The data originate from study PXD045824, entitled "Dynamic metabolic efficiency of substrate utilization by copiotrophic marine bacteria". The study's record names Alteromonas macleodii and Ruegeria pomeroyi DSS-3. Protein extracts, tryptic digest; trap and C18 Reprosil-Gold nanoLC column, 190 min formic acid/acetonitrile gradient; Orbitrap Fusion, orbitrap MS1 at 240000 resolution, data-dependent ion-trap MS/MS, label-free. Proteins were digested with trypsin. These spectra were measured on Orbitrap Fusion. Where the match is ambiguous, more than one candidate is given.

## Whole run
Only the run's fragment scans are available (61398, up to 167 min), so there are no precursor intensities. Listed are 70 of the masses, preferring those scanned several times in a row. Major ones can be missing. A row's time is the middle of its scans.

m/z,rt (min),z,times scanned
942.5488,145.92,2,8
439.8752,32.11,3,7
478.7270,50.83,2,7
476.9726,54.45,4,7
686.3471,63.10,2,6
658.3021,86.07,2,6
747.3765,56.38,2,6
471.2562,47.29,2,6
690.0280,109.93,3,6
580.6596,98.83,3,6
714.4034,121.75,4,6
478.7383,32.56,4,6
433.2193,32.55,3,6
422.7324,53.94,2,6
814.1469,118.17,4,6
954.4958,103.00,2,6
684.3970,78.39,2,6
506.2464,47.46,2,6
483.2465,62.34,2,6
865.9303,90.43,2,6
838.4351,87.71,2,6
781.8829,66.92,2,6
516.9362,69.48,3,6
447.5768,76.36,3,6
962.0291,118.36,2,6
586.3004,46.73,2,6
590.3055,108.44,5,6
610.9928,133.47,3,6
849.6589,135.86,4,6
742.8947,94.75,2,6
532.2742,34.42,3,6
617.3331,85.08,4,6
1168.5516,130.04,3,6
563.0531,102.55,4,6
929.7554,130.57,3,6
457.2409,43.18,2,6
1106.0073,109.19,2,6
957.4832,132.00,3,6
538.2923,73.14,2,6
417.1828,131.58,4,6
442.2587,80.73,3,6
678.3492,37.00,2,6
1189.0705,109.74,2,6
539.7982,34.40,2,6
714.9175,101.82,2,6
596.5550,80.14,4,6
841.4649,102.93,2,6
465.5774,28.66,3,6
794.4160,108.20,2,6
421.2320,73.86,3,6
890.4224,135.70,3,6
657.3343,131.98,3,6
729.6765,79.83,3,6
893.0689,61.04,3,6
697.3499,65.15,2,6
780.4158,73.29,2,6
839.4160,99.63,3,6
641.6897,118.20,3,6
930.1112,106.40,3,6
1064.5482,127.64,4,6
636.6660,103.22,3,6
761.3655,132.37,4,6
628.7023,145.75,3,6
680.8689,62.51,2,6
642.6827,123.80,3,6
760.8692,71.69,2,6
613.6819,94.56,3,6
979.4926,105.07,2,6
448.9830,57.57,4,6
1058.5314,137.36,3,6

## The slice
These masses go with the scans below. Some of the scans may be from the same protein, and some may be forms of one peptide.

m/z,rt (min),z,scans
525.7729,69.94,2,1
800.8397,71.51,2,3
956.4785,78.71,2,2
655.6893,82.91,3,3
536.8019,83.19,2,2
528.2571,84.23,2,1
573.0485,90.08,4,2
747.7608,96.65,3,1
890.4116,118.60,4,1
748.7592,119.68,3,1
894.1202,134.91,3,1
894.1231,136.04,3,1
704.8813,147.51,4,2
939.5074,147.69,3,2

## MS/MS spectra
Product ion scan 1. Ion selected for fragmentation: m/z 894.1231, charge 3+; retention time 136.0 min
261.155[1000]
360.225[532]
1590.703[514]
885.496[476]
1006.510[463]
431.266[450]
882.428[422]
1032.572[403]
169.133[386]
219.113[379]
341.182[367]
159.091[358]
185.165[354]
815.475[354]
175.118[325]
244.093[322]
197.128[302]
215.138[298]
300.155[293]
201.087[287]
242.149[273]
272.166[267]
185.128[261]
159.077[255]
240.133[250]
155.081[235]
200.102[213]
Ranked matches:
#1 TGLSIGDFDVIESNEAFAAQALAVNK: uncertain
Protein: Beta-ketothiolase (bktB, Q5LWU3), if the peptide is right
Peak identities: y2+ (261.155), y3+ (360.225), y4+ (431.266), y10+ (1032.572), b4-H2O+ (341.182), b3+ (272.166), b2+ (159.077)

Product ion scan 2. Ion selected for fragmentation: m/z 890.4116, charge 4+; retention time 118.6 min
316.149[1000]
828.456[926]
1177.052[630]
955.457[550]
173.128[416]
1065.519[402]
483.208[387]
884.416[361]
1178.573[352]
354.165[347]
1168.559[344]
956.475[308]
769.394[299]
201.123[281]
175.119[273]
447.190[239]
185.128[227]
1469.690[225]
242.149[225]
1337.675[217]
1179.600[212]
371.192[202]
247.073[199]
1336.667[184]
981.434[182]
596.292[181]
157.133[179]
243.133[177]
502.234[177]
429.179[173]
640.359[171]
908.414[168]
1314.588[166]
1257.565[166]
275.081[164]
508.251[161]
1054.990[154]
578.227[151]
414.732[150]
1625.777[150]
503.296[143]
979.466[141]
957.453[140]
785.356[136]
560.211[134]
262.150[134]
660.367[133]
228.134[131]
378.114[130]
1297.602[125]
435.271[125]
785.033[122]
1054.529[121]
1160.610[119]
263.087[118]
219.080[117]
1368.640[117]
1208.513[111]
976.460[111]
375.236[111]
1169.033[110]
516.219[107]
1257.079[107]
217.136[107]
Ranked matches:
#1 SLDMMLGALNC(cam)PFGTGHMGVTAENVADEHQISR: secure
Protein: Beta-ketothiolase (bktB, Q5LWU3)
Peak identities: b3+ (316.149), y22++ (1177.052), y8+ (955.457), a2+ (173.128), y7+ (884.416), y10+ (1168.559), y6+ (769.394), b2+ (201.123), y1+ (175.119), b4+ (447.190), y13+ (1469.690), internal QI (242.149), internal DM (247.073), b4-H2O+ (429.179), y5+ (640.359), internal NC(cam) (275.081), internal EHQI (508.251), y20++ (1054.990), b5+ (578.227), y15+ (1625.777), y4+ (503.296), b5-H2O+ (560.211), y2+ (262.150), internal LN (228.134), internal DMM (378.114), y11+ (1297.602), y22+++ (785.033), y9+ (1054.529), internal MM (263.087), internal DM-CO (219.080), y12+ (1368.640), y3+ (375.236), y23++ (1257.079)
Likely also present: ALADAGTISAEDLDLFR (2+, m/z 889.45): b2+ (185.128), b4+ (371.192), y3+ (435.271), y9+ (1065.519), y12+ (1336.667)

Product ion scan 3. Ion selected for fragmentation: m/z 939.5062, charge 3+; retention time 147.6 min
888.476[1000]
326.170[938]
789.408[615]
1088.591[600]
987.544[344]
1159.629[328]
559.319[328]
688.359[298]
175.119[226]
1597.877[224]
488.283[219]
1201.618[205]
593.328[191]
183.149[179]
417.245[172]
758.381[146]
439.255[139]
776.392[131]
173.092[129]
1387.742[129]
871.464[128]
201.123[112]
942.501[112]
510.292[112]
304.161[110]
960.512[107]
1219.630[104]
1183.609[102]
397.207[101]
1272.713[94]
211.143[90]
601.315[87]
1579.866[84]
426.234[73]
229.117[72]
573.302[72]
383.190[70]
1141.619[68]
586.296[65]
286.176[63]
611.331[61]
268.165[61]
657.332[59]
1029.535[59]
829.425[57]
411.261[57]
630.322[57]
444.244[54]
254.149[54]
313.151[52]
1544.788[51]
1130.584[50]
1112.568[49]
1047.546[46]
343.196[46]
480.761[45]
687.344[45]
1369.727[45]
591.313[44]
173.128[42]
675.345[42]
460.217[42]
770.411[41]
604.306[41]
Ranked matches:
#1 TAIGTFGGALASTAPIDLATVVTEAALER: secure
Protein: Beta-ketothiolase (bktB, Q5LWU3)
Peak identities: y8+ (888.476), internal PID (326.170), y7+ (789.408), y10+ (1088.591), y9+ (987.544), y11+ (1159.629), y5+ (559.319), y6+ (688.359), y1+ (175.119), y15+ (1597.877), y4+ (488.283), b14-H2O+ (1201.618), internal PI-CO (183.149), y3+ (417.245), b9-H2O+ (758.381), internal PIDL (439.255), b9+ (776.392), b2+ (173.092), y13+ (1387.742), b10-H2O+ (871.464), internal TV (201.123), b11-H2O+ (942.501), internal PIDLA (510.292), y2+ (304.161), b11+ (960.512), b14+ (1219.630), internal APID (397.207), y12+ (1272.713), internal PI (211.143), y15-H2O+ (1579.866), b5-H2O+ (426.234), internal ID (229.117), b6-H2O+ (573.302), y11-H2O+ (1141.619), b3+ (286.176), b3-H2O+ (268.165), b12-H2O+ (1029.535), b7-H2O+ (630.322), b5+ (444.244), b17+ (1544.788), b13-H2O+ (1130.584), b12+ (1047.546), b4+ (343.196), b8-H2O+ (687.344), y13-H2O+ (1369.727), b6+ (591.313), internal TV-CO (173.128)

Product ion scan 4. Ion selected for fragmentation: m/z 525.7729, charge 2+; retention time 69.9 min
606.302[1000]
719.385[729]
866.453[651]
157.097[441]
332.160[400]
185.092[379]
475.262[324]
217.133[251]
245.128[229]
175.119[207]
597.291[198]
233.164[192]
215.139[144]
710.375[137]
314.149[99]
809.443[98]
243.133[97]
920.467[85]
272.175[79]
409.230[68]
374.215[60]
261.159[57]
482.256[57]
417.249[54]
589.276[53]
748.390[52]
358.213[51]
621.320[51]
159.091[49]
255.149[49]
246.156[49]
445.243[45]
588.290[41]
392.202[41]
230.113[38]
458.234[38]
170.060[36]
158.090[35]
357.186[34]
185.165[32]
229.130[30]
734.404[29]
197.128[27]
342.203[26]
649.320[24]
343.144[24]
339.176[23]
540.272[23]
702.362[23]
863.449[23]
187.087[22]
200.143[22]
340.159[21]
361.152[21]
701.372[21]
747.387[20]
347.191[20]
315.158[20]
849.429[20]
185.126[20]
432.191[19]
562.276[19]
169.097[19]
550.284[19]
Ranked matches:
#1 SPFIMTQAR: secure
Protein: Beta-ketothiolase (bktB, Q5LWU3)
Peak identities: y5+ (606.302), y6+ (719.385), y7+ (866.453), a2+ (157.097), b3+ (332.160), b2+ (185.092), y4+ (475.262), internal PF-CO (217.133), internal PF (245.128), y1+ (175.119), internal FI-CO (233.164), b3-H2O+ (314.149), y3+ (374.215), internal FI (261.159), y8++ (482.256), a4+ (417.249), y5-NH3+ (589.276), internal PFI (358.213), y2+ (246.156), b4+ (445.243), y5-H2O+ (588.290), internal FIM (392.202), internal TQ (230.113), y4-NH3+ (458.234), y1-NH3+ (158.090), y3-NH3+ (357.186), y2-NH3+ (229.130), internal MTQ-H2O (343.144), y6-NH3+ (702.362), internal MTQ (361.152), y6-H2O+ (701.372), y7-NH3+ (849.429), internal MTQA (432.191)

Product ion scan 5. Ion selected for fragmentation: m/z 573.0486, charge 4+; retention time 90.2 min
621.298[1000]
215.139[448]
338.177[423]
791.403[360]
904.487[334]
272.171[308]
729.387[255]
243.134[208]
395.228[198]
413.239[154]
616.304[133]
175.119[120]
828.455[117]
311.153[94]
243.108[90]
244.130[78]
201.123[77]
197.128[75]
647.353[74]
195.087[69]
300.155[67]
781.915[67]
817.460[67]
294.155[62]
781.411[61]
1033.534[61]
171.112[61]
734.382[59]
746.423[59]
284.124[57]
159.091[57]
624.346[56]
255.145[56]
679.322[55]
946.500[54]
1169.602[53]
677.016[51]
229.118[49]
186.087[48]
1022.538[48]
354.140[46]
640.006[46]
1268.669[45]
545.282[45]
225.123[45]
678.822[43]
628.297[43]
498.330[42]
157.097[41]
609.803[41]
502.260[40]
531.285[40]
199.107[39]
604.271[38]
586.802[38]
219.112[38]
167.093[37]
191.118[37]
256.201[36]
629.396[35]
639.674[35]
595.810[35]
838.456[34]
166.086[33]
Ranked matches:
#1 SGVEGGQIGHVVFGHVINTEPR: secure
Protein: Beta-ketothiolase (bktB, Q5LWU3)
Peak identities: y2+ (272.171), y6+ (729.387), y5+ (616.304), y1+ (175.119), y7+ (828.455), internal GGQ (243.108), b3+ (244.130), y14++ isotope (781.915), internal GHV (294.155), y14++ (781.411), y2-NH3+ (255.145), y10+ (1169.602), y9+ (1022.538), y18+++ isotope (640.006), y11+ (1268.669), y4+ (502.260), y18+++ (639.674)
Likely also present: EILGIPADYR (2+, m/z 573.81): b2+ (243.134), b4+ (413.239), y5+ (621.298), y6+ (734.382), y7+ (791.403), y8+ (904.487)

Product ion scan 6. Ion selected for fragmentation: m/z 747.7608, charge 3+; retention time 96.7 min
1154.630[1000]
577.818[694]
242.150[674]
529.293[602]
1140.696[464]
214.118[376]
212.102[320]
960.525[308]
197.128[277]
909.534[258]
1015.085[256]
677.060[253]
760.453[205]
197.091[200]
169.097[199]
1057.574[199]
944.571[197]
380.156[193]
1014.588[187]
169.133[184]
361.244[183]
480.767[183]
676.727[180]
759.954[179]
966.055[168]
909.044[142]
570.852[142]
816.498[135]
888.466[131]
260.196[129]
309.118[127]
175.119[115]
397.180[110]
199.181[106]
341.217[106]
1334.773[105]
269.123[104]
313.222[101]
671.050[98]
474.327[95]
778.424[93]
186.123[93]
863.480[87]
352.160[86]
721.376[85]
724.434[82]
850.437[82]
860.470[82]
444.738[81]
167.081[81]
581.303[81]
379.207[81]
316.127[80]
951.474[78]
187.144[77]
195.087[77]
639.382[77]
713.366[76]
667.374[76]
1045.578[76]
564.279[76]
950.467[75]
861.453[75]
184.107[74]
Ranked matches:
#1 VNPNGGAIALGHPVGATGAIITLK: secure
Protein: Beta-ketothiolase (bktB, Q5LWU3)
Peak identities: internal GAI (242.150), y12+ (1140.696), b2+ (214.118), y22++ isotope (1015.085), y22+++ isotope (677.060), y16++ isotope (760.453), b2-NH3+ (197.091), y10+ (944.571), y22++ (1014.588), y3+ (361.244), y22+++ (676.727), y16++ (759.954), y21++ (966.055), y12++ (570.852), y17++ (816.498), y2+ (260.196), internal PNGGA (397.180), y14+ (1334.773), internal PNG (269.123), y4+ (474.327), a2+ (186.123), y15++ (724.434), internal ALGH (379.207), y13++ (639.382)

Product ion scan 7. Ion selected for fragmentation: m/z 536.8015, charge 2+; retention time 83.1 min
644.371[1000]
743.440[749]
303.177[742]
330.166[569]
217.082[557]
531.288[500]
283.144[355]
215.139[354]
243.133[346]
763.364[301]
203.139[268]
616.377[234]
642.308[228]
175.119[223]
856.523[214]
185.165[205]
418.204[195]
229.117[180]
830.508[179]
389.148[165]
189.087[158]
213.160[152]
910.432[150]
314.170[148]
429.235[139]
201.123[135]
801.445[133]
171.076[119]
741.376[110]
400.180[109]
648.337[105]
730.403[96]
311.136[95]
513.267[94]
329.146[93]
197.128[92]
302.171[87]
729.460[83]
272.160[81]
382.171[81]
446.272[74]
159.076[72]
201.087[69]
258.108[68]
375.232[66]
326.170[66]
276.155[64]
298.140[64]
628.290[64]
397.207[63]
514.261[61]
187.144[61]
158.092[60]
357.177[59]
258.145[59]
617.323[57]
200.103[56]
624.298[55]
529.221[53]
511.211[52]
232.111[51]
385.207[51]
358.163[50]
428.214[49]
Ranked matches:
#1 TDIVILDGAR: secure
Protein: Beta-ketothiolase (bktB, Q5LWU3)
Peak identities: y6+ (644.371), y7+ (743.440), y3+ (303.177), b3+ (330.166), b2+ (217.082), y5+ (531.288), y1+ (175.119), y8+ (856.523), internal IV-CO (185.165), y4+ (418.204), internal DI (229.117), a2+ (189.087), internal IV (213.160), b4+ (429.235), internal DI-CO (201.123), a3+ (302.171), y5-NH3+ (514.261), y1-NH3+ (158.092), internal LDGA (357.177)

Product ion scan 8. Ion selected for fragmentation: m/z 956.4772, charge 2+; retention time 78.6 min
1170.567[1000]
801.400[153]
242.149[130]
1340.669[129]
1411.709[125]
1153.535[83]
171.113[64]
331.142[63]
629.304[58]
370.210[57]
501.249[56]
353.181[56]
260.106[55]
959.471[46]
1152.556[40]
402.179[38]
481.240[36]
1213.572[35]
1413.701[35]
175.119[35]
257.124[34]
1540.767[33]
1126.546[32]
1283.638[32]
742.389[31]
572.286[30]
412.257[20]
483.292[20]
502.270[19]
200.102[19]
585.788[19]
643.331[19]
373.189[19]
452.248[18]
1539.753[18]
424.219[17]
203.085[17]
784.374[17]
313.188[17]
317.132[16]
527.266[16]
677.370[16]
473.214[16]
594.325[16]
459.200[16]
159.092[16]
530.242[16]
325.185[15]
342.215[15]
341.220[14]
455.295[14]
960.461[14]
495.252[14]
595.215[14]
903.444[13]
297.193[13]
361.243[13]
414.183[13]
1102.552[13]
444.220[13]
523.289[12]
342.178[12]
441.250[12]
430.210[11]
Ranked matches:
#1 VAAMQAGIPNGTPAMNVNR: secure
Protein: Beta-ketothiolase (bktB, Q5LWU3)
Peak identities: y11+ (1170.567), y7+ (801.400), b3+ (242.149), y13+ (1340.669), y14+ (1411.709), y11-NH3+ (1153.535), b2+ (171.113), internal AMQ (331.142), b7+ (629.304), internal QAGI (370.210), b5+ (501.249), internal MQ (260.106), y9+ (959.471), y11-H2O+ (1152.556), internal AAMQ (402.179), y1+ (175.119), internal QAG (257.124), y12+ (1283.638), b8+ (742.389), b6+ (572.286), y4+ (502.270), internal QA (200.102), y11++ (585.788), b4+ (373.189), y15+ (1539.753), internal AM (203.085), y7-NH3+ (784.374), internal MNVN (459.200), internal IPN (325.185), internal PAMN (414.183)

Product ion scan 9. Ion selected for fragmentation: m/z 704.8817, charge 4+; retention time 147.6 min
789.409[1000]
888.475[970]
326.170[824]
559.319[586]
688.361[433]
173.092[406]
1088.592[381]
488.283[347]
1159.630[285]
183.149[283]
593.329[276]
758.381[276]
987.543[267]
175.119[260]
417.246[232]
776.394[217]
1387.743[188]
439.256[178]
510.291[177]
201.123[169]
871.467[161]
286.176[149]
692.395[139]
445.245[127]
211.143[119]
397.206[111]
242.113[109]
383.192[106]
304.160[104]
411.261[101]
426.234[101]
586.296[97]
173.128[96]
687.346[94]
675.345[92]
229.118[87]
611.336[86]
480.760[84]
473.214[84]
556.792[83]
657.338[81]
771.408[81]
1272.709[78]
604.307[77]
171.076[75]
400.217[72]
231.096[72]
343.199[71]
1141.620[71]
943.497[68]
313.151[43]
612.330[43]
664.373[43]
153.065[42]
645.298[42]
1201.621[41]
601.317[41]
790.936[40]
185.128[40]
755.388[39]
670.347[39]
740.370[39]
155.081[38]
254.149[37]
Same neutral mass as scan 3, at another charge and at about the same time. Recurring here: scan 3's y6+, y7+, y8+, y9+, y10+, y11+, y12+ and y13+.
Ranked matches:
#1 TAIGTFGGALASTAPIDLATVVTEAALER: secure
Protein: Beta-ketothiolase (bktB, Q5LWU3)
Peak identities: y7+ (789.409), y8+ (888.475), internal PID (326.170), y5+ (559.319), y6+ (688.361), b2+ (173.092), y10+ (1088.592), y4+ (488.283), y11+ (1159.630), internal PI-CO (183.149), b9-H2O+ (758.381), y9+ (987.543), y1+ (175.119), y3+ (417.246), b9+ (776.394), y13+ (1387.743), internal PIDL (439.256), internal PIDLA (510.291), internal TV (201.123), b10-H2O+ (871.467), b3+ (286.176), internal PI (211.143), internal APID (397.206), y2+ (304.160), b5-H2O+ (426.234), internal TV-CO (173.128), b8-H2O+ (687.346), internal ID (229.118), internal PIDLAT (611.336), y12+ (1272.709), y3-NH3+ (400.217), internal TE (231.096), b4+ (343.199), y11-H2O+ (1141.620), b14-H2O+ (1201.621), y15-NH3++ (790.936), internal AI (185.128), y6-H2O+ (670.347), b2-H2O+ (155.081)

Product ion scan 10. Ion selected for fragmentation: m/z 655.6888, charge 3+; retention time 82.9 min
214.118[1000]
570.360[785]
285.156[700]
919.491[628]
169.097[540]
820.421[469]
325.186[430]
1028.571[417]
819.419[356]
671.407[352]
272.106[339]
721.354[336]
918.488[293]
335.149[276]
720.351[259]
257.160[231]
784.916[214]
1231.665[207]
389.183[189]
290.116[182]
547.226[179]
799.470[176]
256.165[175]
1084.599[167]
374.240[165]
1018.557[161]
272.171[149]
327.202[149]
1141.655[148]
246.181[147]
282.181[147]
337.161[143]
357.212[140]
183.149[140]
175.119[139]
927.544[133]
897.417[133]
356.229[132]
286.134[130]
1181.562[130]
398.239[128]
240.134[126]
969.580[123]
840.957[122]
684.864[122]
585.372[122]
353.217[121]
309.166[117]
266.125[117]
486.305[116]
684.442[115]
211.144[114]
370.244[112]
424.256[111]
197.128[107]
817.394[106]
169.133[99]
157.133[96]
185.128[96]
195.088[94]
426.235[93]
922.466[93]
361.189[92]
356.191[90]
Ranked matches:
#1 AAAAIAAGHFDGQITPVQVK: secure
Protein: Beta-ketothiolase (bktB, Q5LWU3)
Peak identities: b3+ (214.118), y5+ (570.360), b4+ (285.156), internal PVQ (325.186), y6+ (671.407), a4+ (257.160), y11+ (1231.665), internal AAI (256.165), y10+ (1084.599), y3+ (374.240), y6-H2O++ (327.202), y2+ (246.181), internal AAGH (337.161), y3-NH3+ (357.212), y3-H2O+ (356.229), b13+ (1181.562), b5+ (398.239), y9+ (969.580), y16++ (840.957), y12++ (684.864), internal AGH (266.125), a5+ (370.244), internal PVQV (424.256), internal TPVQ (426.235)

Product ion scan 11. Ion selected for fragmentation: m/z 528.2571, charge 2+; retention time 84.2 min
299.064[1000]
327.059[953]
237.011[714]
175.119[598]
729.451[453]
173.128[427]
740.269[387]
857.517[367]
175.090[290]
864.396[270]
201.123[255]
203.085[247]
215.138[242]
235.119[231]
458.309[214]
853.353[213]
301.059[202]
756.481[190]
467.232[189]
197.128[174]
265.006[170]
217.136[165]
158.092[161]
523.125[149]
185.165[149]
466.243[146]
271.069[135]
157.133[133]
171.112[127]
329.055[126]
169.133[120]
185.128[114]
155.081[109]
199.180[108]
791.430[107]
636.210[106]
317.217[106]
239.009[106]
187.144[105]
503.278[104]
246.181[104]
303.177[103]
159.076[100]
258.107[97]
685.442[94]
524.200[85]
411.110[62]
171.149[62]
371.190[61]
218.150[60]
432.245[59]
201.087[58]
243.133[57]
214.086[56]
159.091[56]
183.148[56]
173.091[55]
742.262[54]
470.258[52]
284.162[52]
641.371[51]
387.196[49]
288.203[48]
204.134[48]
Ranked matches: unknown

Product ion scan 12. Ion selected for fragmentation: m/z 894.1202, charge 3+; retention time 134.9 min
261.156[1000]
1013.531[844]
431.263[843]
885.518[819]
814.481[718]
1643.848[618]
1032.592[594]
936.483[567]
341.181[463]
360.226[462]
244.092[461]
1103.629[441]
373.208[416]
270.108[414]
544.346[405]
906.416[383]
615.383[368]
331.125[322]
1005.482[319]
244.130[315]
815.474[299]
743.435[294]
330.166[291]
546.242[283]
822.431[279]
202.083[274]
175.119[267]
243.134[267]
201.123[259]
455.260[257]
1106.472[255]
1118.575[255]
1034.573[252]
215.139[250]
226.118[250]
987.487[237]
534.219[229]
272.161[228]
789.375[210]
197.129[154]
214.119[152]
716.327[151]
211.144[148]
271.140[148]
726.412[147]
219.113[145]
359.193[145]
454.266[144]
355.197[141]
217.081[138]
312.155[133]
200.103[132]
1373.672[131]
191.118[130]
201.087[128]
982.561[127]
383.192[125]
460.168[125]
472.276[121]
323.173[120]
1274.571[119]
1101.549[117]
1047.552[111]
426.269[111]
Ranked matches:
#1 TGLSIGDFDVIESNEAFAAQALAVNK: secure
Protein: Beta-ketothiolase (bktB, Q5LWU3)
Peak identities: y2+ (261.156), y4+ (431.263), y9+ (885.518), y8+ (814.481), y10+ (1032.592), y18-H2O++ (936.483), b4-H2O+ (341.181), y3+ (360.226), internal NE (244.092), y11+ (1103.629), y5+ (544.346), b9+ (906.416), y6+ (615.383), internal ESN (331.125), b10+ (1005.482), y2-NH3+ (244.130), y7+ (743.435), internal IES (330.166), internal SN (202.083), internal IE (243.134), internal LS (201.123), b11+ (1118.575), internal IE-CO (215.139), b10-H2O+ (987.487), b3+ (272.161), internal VN (214.119), internal AAQ (271.140), y7-NH3+ (726.412), internal AF (219.113), b4+ (359.193), b5-H2O+ (454.266), internal ES (217.081), internal IES-H2O (312.155), internal AQ (200.103), internal AF-CO (191.118), internal EA (201.087), internal ESNE (460.168), b5+ (472.276)

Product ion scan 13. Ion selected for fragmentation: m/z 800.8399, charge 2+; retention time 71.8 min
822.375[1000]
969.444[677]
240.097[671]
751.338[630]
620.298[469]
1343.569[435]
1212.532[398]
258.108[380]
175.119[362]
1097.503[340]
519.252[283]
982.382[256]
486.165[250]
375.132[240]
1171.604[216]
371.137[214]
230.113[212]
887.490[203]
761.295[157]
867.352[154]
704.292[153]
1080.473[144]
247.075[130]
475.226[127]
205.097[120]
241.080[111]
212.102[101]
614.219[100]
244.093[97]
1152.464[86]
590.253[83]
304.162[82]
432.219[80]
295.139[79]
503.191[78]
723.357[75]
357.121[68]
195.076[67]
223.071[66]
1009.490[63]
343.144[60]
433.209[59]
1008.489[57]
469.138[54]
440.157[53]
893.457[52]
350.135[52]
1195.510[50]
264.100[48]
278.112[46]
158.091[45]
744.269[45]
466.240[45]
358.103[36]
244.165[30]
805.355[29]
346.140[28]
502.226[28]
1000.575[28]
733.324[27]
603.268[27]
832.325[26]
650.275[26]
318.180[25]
Ranked matches:
#1 EQMDQFAMTSQER: secure
Protein: Beta-ketothiolase (bktB, Q5LWU3)
Peak identities: y7+ (822.375), y8+ (969.444), b2-H2O+ (240.097), y6+ (751.338), y5+ (620.298), y11+ (1343.569), y10+ (1212.532), b2+ (258.108), y1+ (175.119), y9+ (1097.503), y4+ (519.252), b4-H2O+ (486.165), internal QMD (375.132), b3-H2O+ (371.137), a2+ (230.113), b6-H2O+ (761.295), y9-NH3+ (1080.473), internal MD (247.075), b2-NH3+ (241.080), b5-H2O+ (614.219), internal DQ (244.093), y2+ (304.162), y3+ (432.219), internal QMDQ (503.191), y10-NH3+ (1195.510), y1-NH3+ (158.091), y7-NH3+ (805.355), y4-NH3+ (502.226), y6-H2O+ (733.324), y5-NH3+ (603.268), b7-H2O+ (832.325)

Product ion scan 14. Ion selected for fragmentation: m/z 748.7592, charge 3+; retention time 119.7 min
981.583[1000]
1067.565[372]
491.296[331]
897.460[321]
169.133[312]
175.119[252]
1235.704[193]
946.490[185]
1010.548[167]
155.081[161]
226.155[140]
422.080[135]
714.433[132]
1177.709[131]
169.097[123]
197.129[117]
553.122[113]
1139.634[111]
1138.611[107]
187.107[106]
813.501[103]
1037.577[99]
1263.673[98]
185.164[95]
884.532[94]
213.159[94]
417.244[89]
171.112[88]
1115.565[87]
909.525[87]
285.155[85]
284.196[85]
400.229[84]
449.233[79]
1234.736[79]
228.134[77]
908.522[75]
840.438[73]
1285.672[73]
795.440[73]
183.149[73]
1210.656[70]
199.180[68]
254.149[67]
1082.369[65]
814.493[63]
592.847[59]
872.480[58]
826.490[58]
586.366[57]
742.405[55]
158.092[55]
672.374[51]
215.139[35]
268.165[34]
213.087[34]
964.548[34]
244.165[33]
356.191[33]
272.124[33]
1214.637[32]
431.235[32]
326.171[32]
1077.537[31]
Ranked matches:
#1 AGVRPEVMGIGPVPAVQNLLAR: secure
Protein: Beta-ketothiolase (bktB, Q5LWU3)
Peak identities: y9+ (981.583), b11+ (1067.565), y9++ (491.296), b9+ (897.460), internal PV-CO (169.133), y1+ (175.119), b10+ (1010.548), internal GP (155.081), y11+ (1177.709), internal PA (169.097), internal PV (197.129), y8+ (884.532), internal GI (171.112), b9++ (449.233), y12+ (1234.736), b3+ (228.134), b8+ (840.438), internal GPV (254.149), y5+ (586.366), y1-NH3+ (158.092), internal IGP (268.165), y9-NH3+ (964.548), internal QNL (356.191), internal PEV (326.171)

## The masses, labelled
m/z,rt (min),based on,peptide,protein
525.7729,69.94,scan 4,SPFIMTQAR,bktB
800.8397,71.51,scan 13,EQMDQFAMTSQER,bktB
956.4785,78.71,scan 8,VAAMQAGIPNGTPAMNVNR,bktB
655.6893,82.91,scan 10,AAAAIAAGHFDGQITPVQVK,bktB
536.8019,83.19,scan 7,TDIVILDGAR,bktB
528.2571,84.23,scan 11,no label,-
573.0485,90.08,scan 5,SGVEGGQIGHVVFGHVINTEPR,bktB
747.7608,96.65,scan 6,VNPNGGAIALGHPVGATGAIITLK,bktB
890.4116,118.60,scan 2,SLDMMLGALNC(cam)PFGTGHMGVTAENVADEHQISR,bktB
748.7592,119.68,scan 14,AGVRPEVMGIGPVPAVQNLLAR,bktB
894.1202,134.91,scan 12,TGLSIGDFDVIESNEAFAAQALAVNK,bktB
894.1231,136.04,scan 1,TGLSIGDFDVIESNEAFAAQALAVNK (uncertain),"bktB, if the peptide is right"
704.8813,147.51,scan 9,TAIGTFGGALASTAPIDLATVVTEAALER,bktB
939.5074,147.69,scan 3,TAIGTFGGALASTAPIDLATVVTEAALER,bktB

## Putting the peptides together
- Scans 2, 3, 4, 5, 6, 7, 8, 9, 10, 12, 13 and 14: 11 peptides of Beta-ketothiolase (bktB, Q5LWU3). These scans cover residues 2-62, 69-87, 122-130, 140-205, 280-327 and 336-359 of its 391 residues. Scan 1 may belong here too.